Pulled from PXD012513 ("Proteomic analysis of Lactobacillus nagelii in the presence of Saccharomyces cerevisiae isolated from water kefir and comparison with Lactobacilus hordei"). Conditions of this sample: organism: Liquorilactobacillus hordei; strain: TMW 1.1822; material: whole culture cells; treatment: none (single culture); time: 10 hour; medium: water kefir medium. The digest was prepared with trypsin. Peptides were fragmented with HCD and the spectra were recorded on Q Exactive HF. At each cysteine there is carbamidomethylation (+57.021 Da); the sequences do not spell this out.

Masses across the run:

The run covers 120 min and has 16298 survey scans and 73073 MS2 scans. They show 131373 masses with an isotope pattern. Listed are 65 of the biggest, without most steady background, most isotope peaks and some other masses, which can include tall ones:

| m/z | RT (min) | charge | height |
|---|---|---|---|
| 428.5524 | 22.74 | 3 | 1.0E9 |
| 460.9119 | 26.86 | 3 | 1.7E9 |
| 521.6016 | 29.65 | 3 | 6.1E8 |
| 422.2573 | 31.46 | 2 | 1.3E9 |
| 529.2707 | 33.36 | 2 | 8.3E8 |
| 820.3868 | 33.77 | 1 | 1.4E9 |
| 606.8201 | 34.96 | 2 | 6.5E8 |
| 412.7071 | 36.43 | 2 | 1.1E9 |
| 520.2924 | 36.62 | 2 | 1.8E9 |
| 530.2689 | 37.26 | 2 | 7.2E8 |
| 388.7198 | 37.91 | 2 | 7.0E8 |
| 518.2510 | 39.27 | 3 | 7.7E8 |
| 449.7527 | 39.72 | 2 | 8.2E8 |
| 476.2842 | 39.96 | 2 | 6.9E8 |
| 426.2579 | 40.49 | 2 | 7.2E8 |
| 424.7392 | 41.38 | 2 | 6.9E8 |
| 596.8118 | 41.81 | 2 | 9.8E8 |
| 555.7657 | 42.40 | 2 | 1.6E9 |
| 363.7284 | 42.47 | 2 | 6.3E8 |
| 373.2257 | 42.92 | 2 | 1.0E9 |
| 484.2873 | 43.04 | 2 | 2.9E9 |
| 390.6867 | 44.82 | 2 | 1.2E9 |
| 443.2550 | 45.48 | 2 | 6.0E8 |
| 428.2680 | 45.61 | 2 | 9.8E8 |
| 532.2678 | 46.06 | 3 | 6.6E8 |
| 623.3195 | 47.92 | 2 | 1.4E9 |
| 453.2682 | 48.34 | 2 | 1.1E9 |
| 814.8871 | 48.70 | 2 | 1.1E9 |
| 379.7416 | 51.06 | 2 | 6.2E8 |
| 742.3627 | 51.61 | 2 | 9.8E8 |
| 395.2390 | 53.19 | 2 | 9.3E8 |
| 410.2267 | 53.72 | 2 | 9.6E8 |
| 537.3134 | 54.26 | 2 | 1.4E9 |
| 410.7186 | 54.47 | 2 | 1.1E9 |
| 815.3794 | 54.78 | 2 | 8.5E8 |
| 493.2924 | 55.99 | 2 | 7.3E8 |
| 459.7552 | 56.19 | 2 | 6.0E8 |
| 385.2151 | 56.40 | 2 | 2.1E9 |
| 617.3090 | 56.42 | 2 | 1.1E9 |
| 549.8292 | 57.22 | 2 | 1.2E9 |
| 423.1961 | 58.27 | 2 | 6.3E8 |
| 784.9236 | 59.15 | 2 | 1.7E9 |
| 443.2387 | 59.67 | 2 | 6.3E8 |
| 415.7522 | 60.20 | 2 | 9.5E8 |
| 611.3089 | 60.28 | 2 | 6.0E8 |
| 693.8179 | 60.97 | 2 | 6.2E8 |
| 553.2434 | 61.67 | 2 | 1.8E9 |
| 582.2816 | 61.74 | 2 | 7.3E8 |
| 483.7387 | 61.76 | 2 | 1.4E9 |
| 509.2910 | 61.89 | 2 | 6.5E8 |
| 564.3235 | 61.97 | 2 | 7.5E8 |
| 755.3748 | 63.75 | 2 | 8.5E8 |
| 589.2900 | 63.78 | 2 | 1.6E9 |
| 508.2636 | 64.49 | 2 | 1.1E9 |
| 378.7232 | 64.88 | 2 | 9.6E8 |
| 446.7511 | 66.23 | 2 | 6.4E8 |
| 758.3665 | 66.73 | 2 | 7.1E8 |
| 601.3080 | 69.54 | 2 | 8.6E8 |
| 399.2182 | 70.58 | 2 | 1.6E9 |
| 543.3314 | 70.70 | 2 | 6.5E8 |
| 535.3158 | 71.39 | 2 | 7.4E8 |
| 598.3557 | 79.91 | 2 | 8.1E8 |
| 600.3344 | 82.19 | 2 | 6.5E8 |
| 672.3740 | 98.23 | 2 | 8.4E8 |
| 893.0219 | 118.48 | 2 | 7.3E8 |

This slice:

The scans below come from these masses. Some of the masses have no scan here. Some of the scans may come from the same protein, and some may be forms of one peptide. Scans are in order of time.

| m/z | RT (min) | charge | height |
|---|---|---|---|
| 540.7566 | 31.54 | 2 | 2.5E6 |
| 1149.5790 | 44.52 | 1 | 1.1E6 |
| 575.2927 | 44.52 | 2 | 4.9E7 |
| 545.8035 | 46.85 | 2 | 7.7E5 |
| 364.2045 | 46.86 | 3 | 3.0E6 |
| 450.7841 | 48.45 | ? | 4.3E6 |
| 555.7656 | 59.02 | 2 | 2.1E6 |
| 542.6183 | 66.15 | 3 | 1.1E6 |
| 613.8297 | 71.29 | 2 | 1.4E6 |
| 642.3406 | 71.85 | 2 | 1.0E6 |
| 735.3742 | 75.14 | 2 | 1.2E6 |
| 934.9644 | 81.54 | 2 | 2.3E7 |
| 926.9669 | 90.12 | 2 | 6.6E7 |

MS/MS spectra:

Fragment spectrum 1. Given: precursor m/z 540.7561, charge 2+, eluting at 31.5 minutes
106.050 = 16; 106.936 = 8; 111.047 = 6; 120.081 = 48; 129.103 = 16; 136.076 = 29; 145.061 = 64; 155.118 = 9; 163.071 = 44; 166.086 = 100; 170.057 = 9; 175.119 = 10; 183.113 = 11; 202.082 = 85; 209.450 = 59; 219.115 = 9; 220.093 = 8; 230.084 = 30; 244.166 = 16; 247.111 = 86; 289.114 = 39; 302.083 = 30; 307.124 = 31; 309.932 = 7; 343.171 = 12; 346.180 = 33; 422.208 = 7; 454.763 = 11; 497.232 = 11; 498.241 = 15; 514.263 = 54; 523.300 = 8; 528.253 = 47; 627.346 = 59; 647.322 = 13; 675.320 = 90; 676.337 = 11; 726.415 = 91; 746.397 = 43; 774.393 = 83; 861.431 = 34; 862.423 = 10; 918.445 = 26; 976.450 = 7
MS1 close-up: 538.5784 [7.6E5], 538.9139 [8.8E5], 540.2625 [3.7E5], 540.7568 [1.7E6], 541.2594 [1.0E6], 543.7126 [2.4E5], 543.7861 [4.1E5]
First choice: RADGQFVSGGS, 0.99
Protein: Large ribosomal subunit protein bL27 (rpmA, A0A3S6QPS1, Liquorilactobacillus hordei)
Fragment annotation: 106.050: y1, 120.081: F immonium, 145.061: y2-H2O, 163.071: y2, 202.082: y3-H2O, 220.093: y3, 289.114: y4-H2O, 307.124: y4, 343.171: b3, 422.208: b8-H2O++, 528.253: b5, 647.322: a6, 675.320: b6, 746.397: a7, 774.393: b7, 861.431: b8, 918.445: b9

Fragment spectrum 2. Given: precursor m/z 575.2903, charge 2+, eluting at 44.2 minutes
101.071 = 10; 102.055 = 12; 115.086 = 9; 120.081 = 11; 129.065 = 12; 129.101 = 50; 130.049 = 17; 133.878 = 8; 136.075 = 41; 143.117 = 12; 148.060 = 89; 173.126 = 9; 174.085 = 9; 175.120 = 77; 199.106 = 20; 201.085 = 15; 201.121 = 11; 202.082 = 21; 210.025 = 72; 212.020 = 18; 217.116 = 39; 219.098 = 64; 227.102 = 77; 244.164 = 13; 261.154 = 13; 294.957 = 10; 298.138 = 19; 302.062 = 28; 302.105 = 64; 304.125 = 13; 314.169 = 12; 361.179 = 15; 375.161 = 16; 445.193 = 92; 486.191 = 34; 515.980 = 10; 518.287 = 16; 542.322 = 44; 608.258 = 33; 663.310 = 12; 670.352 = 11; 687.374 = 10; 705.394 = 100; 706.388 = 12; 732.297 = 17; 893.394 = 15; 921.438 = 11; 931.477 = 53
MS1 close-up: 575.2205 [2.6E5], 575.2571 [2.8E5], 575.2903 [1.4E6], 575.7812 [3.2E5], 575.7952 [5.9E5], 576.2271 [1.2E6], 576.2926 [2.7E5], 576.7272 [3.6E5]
First choice: KQVSVYPEAE, 0.90
Protein: Large ribosomal subunit protein bL27 (rpmA, A0A3S6QPS1, Liquorilactobacillus hordei)
Fragment annotation: 101.071: Q immonium, 102.055: E immonium, 130.049: y1-H2O, 136.075: Y immonium, 148.060: y1, 199.106: PE-CO internal, 201.085: y2-H2O, 219.098: y2, 227.102: PE internal, 298.138: PEA internal, 445.193: y4, 608.258: y5, 705.394: b6

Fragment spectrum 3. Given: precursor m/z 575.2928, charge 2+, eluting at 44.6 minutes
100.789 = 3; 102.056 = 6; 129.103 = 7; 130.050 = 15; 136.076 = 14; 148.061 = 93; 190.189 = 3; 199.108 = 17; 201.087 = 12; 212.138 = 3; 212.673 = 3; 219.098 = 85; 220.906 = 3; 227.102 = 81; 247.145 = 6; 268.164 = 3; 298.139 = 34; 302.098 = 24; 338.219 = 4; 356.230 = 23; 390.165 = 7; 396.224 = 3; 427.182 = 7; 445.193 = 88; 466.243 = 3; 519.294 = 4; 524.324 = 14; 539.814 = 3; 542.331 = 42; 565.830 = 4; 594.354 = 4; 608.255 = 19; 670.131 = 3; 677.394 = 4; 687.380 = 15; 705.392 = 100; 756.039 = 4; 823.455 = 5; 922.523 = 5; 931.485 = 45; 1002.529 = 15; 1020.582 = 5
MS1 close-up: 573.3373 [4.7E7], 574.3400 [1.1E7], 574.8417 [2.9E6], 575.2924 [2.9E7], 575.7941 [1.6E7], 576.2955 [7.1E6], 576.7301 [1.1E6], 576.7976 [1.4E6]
Same precursor as scan 2 and at about the same time. The peaks in common include scan 2's b6, y1, y2, y4 and y5.
First choice: KQVSVYPEAE, 0.99
Protein: Large ribosomal subunit protein bL27 (rpmA, A0A3S6QPS1, Liquorilactobacillus hordei)
Fragment annotation: 102.056: E immonium, 130.050: y1-H2O, 136.076: Y immonium, 148.061: y1, 199.108: PE-CO internal, 201.087: y2-H2O, 219.098: y2, 227.102: PE internal, 298.139: PEA internal, 338.219: b3-H2O, 356.230: b3, 390.165: YPE internal, 427.182: y4-H2O, 445.193: y4, 466.243: b8++, 524.324: b5-H2O, 542.331: b5, 608.255: y5, 677.394: a6, 687.380: b6-H2O, 705.392: b6, 931.485: b8, 1002.529: b9

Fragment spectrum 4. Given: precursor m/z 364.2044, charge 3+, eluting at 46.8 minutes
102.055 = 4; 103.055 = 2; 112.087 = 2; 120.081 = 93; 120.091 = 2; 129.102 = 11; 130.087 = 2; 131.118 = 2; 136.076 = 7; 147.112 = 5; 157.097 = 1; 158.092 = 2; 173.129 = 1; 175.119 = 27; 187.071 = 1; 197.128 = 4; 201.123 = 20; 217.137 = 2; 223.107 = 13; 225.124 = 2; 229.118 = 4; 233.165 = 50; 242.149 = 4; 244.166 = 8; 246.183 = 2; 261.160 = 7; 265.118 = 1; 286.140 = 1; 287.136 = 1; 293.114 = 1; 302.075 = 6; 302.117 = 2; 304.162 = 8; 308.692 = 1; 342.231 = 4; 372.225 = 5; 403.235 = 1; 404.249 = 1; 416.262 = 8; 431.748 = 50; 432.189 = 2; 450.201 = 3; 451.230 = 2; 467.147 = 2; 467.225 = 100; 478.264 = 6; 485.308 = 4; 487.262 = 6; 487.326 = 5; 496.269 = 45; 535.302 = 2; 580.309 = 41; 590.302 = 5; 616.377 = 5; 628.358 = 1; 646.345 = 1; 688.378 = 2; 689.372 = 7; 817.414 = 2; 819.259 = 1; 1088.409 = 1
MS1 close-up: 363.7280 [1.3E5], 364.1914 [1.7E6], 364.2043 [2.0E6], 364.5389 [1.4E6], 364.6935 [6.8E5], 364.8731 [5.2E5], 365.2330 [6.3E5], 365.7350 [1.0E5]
First choice: VEGVVRFER, 0.99
Protein: Large ribosomal subunit protein bL27 (rpmA, A0A3S6QPS1, Liquorilactobacillus hordei)
Fragment annotation: 102.055: E immonium, 112.087: R-NH3 immonium, 120.081: F immonium, 129.102: GV-CO internal, 157.097: GV internal, 158.092: y1-NH3, 175.119: y1, 187.071: EG internal, 201.123: a2, 229.118: b2, 286.140: b3, 287.136: y2-NH3, 304.162: y2, 403.235: y6++, 431.748: y7++, 451.230: y3, 487.262: y8-H2O++, 496.269: y8++, 590.302: y4-NH3, 689.372: y5-NH3

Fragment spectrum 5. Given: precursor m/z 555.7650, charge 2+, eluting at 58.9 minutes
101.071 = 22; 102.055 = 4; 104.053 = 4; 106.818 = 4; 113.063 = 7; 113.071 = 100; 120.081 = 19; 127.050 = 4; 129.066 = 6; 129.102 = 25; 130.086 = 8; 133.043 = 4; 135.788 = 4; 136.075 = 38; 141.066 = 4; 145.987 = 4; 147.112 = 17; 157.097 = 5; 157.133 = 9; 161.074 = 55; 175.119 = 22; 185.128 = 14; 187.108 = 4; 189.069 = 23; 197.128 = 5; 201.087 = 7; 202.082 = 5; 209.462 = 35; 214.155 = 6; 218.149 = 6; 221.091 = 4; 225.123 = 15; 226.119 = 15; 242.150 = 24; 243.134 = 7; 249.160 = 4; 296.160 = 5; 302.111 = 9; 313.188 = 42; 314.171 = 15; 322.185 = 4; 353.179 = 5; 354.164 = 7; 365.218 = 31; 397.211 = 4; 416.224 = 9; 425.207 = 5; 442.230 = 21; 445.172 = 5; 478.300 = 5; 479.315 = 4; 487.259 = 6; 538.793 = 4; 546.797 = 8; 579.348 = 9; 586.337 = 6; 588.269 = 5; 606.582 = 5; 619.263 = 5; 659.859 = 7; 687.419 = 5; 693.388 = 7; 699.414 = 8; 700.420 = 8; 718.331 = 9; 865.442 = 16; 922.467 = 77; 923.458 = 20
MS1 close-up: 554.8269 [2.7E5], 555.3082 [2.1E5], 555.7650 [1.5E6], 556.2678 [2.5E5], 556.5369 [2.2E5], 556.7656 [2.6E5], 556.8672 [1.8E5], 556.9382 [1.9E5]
First choice: GMGGDNTLFAK, 0.99
Protein: Large ribosomal subunit protein bL27 (rpmA, A0A3S6QPS1, Liquorilactobacillus hordei)
Fragment annotation: 104.053: M immonium, 120.081: F immonium, 129.102: y1-H2O, 130.086: y1-NH3, 147.112: y1, 161.074: a2, 189.069: b2, 218.149: y2, 365.218: y3, 478.300: y4, 579.348: y5, 693.388: y6, 865.442: y8, 922.467: y9

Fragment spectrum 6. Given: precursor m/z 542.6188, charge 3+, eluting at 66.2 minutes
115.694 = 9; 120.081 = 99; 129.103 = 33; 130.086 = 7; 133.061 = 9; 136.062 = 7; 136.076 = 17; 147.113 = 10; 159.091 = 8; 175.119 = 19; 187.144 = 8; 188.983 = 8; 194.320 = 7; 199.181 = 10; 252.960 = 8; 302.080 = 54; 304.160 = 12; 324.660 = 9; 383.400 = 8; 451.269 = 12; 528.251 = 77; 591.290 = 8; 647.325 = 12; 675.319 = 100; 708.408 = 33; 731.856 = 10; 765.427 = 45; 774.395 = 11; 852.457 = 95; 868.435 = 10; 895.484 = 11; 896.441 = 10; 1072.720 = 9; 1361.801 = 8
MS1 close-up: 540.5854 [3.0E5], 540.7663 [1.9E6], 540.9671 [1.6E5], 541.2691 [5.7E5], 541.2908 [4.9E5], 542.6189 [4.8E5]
Against scan 1, this peptide measures about 545.34 Da heavier. Recurring here: scan 1's b5, b6 and b7. Shifted by that mass: that scan's y2 to 708.408 (y6 here), y3 to 765.427 (y7 here), y4 to 852.457 (y8 here).
First choice: RADGQFVSGGSILYR, 0.99
Protein: Large ribosomal subunit protein bL27 (rpmA, A0A3S6QPS1, Liquorilactobacillus hordei)
Fragment annotation: 120.081: F immonium, 136.076: Y immonium, 175.119: y1, 451.269: y3, 528.251: b5, 647.325: a6, 675.319: b6, 708.408: y6, 765.427: y7, 774.395: b7, 852.457: y8

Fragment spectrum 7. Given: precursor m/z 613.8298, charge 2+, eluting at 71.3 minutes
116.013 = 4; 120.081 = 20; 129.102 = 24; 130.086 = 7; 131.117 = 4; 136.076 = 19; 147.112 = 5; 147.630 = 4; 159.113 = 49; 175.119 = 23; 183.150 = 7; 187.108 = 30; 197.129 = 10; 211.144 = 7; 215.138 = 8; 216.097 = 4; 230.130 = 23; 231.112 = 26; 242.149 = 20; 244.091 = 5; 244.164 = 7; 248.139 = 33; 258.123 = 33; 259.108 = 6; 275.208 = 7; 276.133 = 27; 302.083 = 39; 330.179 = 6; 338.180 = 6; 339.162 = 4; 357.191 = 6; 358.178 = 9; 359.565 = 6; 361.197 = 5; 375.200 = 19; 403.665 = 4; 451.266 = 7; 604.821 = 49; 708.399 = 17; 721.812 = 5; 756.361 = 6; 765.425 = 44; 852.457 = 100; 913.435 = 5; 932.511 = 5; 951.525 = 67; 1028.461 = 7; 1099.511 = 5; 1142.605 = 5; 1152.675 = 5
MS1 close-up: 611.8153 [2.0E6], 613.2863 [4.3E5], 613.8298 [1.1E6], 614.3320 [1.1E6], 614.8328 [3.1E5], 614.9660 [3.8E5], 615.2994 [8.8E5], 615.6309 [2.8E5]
Against scan 6, this peptide measures about 399.19 Da lighter. The peaks in common include that scan's y1, y3, y6, y7 and y8. Moved by the same mass: that scan's b6 to 276.133 (b2 here), b7 to 375.200 (b3 here).
First choice: QFVSGGSILYR, 0.99
Protein: Large ribosomal subunit protein bL27 (rpmA, A0A3S6QPS1, Liquorilactobacillus hordei)
Fragment annotation: 120.081: F immonium, 136.076: Y immonium, 159.113: VS-CO internal, 175.119: y1, 187.108: VS internal, 248.139: a2, 258.123: b2-H2O, 259.108: b2-NH3, 276.133: b2, 338.180: y2, 357.191: b3-H2O, 358.178: b3-NH3, 375.200: b3, 451.266: y3, 604.821: parent-H2O++, 708.399: y6, 765.425: y7, 852.457: y8, 951.525: y9

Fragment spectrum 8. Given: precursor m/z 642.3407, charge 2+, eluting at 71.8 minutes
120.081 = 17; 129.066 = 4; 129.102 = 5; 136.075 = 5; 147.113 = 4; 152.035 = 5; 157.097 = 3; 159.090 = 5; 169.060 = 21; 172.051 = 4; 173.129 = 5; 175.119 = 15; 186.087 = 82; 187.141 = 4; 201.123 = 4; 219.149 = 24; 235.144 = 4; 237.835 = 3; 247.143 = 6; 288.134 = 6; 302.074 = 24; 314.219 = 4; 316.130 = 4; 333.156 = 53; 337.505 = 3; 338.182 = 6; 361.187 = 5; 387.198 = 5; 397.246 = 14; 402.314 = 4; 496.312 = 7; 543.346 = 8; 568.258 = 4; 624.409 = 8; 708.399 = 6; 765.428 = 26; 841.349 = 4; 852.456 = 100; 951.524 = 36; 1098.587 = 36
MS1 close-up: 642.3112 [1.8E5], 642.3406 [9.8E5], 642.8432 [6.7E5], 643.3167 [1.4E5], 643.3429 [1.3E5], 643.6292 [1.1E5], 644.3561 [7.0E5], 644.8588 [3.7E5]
Relative to scan 7, the neutral mass is about 57.02 Da heavier. The peaks in common include that scan's y1, y2, y6, y7, y8 and y9. Moved by the same mass: that scan's b2 to 333.156 (b3 here).
First choice: GQFVSGGSILYR, 0.99
Protein: Large ribosomal subunit protein bL27 (rpmA, A0A3S6QPS1, Liquorilactobacillus hordei)
Fragment annotation: 120.081: F immonium, 136.075: Y immonium, 169.060: b2-NH3, 173.129: SI-CO internal, 175.119: y1, 186.087: b2, 201.123: SI internal, 219.149: FV-CO internal, 247.143: FV internal, 316.130: b3-NH3, 333.156: b3, 338.182: y2, 708.399: y6, 765.428: y7, 852.456: y8, 951.524: y9, 1098.587: y10

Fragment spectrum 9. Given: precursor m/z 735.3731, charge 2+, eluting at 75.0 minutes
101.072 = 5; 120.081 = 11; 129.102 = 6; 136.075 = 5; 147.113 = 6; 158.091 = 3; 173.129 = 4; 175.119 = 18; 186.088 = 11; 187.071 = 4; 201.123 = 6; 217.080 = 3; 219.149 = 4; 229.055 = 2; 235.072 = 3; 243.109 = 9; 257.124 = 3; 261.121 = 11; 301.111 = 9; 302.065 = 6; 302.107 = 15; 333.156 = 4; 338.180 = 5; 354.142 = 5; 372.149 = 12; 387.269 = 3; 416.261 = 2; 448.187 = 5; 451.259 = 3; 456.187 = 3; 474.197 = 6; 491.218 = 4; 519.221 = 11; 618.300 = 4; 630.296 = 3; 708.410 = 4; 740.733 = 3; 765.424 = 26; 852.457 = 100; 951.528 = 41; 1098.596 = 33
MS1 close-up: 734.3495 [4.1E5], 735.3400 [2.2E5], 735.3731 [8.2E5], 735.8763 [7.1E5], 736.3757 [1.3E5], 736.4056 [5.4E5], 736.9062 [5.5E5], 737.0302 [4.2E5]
Relative to scan 6, this peptide measures about 156.10 Da lighter. Recurring here: scan 6's y1, y3, y6, y7 and y8. Moved by the same mass: scan 6's b5 to 372.149 (b4 here), b6 to 519.221 (b5 here).
First choice: ADGQFVSGGSILYR, 0.99
Protein: Large ribosomal subunit protein bL27 (rpmA, A0A3S6QPS1, Liquorilactobacillus hordei)
Fragment annotation: 101.072: Q immonium, 120.081: F immonium, 136.075: Y immonium, 158.091: y1-NH3, 173.129: SI-CO internal, 175.119: y1, 186.088: GQ internal, 187.071: b2, 201.123: SI internal, 333.156: GQF internal, 338.180: y2, 354.142: b4-H2O, 372.149: b4, 451.259: y3, 519.221: b5, 708.410: y6, 765.424: y7, 852.457: y8, 951.528: y9, 1098.596: y10

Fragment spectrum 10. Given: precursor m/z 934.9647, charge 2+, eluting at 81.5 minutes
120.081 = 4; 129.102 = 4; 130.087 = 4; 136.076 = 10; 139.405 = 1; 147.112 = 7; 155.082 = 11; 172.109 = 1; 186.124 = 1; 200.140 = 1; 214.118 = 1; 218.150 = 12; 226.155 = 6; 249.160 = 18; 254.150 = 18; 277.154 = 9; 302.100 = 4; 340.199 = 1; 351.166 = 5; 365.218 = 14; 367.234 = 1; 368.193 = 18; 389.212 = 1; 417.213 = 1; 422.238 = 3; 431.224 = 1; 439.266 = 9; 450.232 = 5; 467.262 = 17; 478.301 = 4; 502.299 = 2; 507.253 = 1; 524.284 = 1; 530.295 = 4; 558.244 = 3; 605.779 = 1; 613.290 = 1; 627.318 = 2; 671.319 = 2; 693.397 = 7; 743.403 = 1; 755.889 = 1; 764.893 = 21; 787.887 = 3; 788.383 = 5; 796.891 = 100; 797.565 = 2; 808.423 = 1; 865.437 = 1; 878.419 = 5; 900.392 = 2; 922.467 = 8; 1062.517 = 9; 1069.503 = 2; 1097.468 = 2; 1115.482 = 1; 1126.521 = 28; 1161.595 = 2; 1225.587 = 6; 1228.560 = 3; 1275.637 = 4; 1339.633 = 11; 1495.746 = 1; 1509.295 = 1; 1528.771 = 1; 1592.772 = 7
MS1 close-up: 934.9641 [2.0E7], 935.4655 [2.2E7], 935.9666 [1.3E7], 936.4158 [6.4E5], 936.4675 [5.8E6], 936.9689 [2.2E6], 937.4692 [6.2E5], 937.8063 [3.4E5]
Compared with scan 5, this peptide measures about 758.40 Da heavier. Shared peaks include scan 5's y1, y2, y3, y4, y6, y8 and y9.
First choice: IYPGVNVGM[+15.9949]GGDNTLFAK, 0.99
Protein: Large ribosomal subunit protein bL27 (rpmA, A0A3S6QPS1, Liquorilactobacillus hordei)
Fragment annotation: 120.081: F immonium, 129.102: y1-H2O, 130.087: y1-NH3, 136.076: Y immonium, 147.112: y1, 155.082: PG internal, 186.124: VN-CO internal, 200.140: y2-H2O, 214.118: VN internal, 218.150: y2, 249.160: a2, 254.150: PGV internal, 277.154: b2, 365.218: y3, 368.193: PGVN internal, 417.213: YPGV internal, 431.224: b4, 467.262: PGVNV internal, 478.301: y4, 502.299: a5, 524.284: PGVNVG internal, 530.295: b5, 613.290: y12++, 627.318: b6-NH3, 693.397: y6, 743.403: b7, 764.893: y16-CH4SO++, 787.887: y16-H2O++, 788.383: y16-NH3++, 796.891: y16++, 808.423: y7, 865.437: y8, 878.419: y17++, 922.467: y9, 1062.517: y11-CH4SO, 1069.503: y10, 1126.521: y11, 1161.595: y12-CH4SO, 1225.587: y12, 1275.637: y13-CH4SO, 1339.633: y13, 1528.771: y16-CH4SO, 1592.772: y16

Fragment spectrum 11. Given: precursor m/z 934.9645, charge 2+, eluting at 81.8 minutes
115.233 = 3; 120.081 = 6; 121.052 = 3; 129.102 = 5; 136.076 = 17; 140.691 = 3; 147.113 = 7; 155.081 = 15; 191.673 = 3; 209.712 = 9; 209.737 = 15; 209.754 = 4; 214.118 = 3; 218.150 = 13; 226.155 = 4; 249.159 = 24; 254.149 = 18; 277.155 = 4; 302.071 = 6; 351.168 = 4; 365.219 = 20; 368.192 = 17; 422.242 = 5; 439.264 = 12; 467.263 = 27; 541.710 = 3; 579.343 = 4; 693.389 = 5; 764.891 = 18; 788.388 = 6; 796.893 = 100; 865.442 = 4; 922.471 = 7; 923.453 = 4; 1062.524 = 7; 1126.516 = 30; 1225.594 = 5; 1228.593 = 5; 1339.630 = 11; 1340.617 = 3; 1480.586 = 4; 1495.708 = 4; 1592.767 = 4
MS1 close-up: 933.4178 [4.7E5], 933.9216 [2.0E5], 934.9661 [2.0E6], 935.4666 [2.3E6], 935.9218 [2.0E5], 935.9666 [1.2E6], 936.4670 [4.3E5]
The same precursor as scan 10 and at about the same time. The peaks in common include scan 10's y6, y8, y9, y11, y12, y13, y16 and y16++.
First choice: IYPGVNVGM[+15.9949]GGDNTLFAK, 0.99
Protein: Large ribosomal subunit protein bL27 (rpmA, A0A3S6QPS1, Liquorilactobacillus hordei)
Fragment annotation: 120.081: F immonium, 129.102: y1-H2O, 136.076: Y immonium, 147.113: y1, 155.081: PG internal, 214.118: VN internal, 218.150: y2, 249.159: a2, 254.149: PGV internal, 277.155: b2, 365.219: y3, 368.192: PGVN internal, 467.263: PGVNV internal, 579.343: y5, 693.389: y6, 764.891: y16-CH4SO++, 788.388: y16-NH3++, 796.893: y16++, 865.442: y8, 922.471: y9, 1062.524: y11-CH4SO, 1126.516: y11, 1225.594: y12, 1339.630: y13, 1495.708: y15, 1592.767: y16

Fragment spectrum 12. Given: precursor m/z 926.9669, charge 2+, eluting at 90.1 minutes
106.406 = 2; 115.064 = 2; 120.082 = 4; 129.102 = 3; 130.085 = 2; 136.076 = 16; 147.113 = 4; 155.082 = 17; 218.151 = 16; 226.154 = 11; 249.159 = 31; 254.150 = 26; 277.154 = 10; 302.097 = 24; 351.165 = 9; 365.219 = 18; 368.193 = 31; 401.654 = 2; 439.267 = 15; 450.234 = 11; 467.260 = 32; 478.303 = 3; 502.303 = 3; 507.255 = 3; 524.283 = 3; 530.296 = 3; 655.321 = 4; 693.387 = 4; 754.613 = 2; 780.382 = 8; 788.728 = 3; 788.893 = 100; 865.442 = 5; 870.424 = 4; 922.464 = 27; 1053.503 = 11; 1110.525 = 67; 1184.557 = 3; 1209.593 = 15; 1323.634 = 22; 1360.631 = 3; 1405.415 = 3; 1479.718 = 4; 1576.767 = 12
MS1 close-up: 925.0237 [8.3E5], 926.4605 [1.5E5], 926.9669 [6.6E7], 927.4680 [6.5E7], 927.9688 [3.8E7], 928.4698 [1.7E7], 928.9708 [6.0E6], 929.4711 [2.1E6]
Relative to scan 11, this peptide measures about 16.00 Da lighter. The peaks in common include that scan's b2, y1, y2, y3, y6, y8 and y9. Shifted by that mass: that scan's y11 to 1110.525, y12 to 1209.593, y13 to 1323.634, y15 to 1479.718, y16 to 1576.767.
First choice: IYPGVNVGMGGDNTLFAK, 0.99
Protein: Large ribosomal subunit protein bL27 (rpmA, A0A3S6QPS1, Liquorilactobacillus hordei)
Fragment annotation: 120.082: F immonium, 129.102: y1-H2O, 130.085: y1-NH3, 136.076: Y immonium, 147.113: y1, 155.082: PG internal, 218.151: y2, 249.159: a2, 254.150: PGV internal, 277.154: b2, 365.219: y3, 368.193: PGVN internal, 467.260: PGVNV internal, 478.303: y4, 502.303: a5, 524.283: PGVNVG internal, 530.296: b5, 693.387: y6, 780.382: y16-NH3++, 788.893: y16++, 865.442: y8, 870.424: y17++, 922.464: y9, 1053.503: y10, 1110.525: y11, 1209.593: y12, 1323.634: y13, 1479.718: y15, 1576.767: y16

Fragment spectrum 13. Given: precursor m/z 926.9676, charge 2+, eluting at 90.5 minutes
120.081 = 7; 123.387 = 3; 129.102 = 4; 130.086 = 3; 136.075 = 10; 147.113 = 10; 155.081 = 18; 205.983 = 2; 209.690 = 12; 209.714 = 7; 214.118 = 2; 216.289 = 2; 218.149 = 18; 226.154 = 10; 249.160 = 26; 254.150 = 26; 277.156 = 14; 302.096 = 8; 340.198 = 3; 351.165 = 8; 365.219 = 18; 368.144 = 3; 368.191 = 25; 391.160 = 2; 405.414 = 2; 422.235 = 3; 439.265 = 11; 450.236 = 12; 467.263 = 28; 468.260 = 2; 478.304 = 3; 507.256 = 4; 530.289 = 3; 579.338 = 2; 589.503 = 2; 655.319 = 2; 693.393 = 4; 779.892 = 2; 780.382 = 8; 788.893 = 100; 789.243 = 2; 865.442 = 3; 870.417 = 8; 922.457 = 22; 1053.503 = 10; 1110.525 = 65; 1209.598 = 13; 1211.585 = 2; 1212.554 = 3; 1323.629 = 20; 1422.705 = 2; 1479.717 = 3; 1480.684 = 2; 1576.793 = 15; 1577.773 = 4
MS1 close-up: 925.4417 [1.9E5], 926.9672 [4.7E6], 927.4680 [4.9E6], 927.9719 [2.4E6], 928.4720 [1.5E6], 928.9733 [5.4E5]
Same precursor as scan 12 and at about the same time. The peaks in common include scan 12's y10, y11, y12, y13, y15, y16, y16++ and y17++.
First choice: IYPGVNVGMGGDNTLFAK, 0.99
Protein: Large ribosomal subunit protein bL27 (rpmA, A0A3S6QPS1, Liquorilactobacillus hordei)
Fragment annotation: 120.081: F immonium, 129.102: y1-H2O, 130.086: y1-NH3, 136.075: Y immonium, 147.113: y1, 155.081: PG internal, 214.118: VN internal, 218.149: y2, 249.160: a2, 254.150: PGV internal, 277.156: b2, 365.219: y3, 368.191: PGVN internal, 467.263: PGVNV internal, 478.304: y4, 530.289: b5, 693.393: y6, 779.892: y16-H2O++, 780.382: y16-NH3++, 788.893: y16++, 865.442: y8, 870.417: y17++, 922.457: y9, 1053.503: y10, 1110.525: y11, 1209.598: y12, 1323.629: y13, 1422.705: y14, 1479.717: y15, 1576.793: y16

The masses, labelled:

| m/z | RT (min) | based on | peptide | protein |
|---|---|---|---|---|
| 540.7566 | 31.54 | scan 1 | RADGQFVSGGS | rpmA |
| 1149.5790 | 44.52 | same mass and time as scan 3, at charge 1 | KQVSVYPEAE | rpmA |
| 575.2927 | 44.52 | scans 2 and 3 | KQVSVYPEAE | rpmA |
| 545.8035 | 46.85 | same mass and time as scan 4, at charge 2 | VEGVVRFER | rpmA |
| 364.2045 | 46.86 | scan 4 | VEGVVRFER | rpmA |
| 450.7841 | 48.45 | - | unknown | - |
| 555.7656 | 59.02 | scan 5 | GMGGDNTLFAK | rpmA |
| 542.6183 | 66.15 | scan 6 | RADGQFVSGGSILYR | rpmA |
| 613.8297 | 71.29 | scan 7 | QFVSGGSILYR | rpmA |
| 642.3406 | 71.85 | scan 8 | GQFVSGGSILYR | rpmA |
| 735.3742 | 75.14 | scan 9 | ADGQFVSGGSILYR | rpmA |
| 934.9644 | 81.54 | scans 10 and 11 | IYPGVNVGM[+15.9949]GGDNTLFAK | rpmA |
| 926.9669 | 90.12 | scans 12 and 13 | IYPGVNVGMGGDNTLFAK | rpmA |

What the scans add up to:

- Scans 1, 2, 3, 4, 5, 6, 7, 8, 9, 10, 11, 12 and 13: 9 peptides of Large ribosomal subunit protein bL27 (rpmA, A0A3S6QPS1, Liquorilactobacillus hordei). These scans cover residues 32-46, 52-78 and 84-93 of its 93 residues.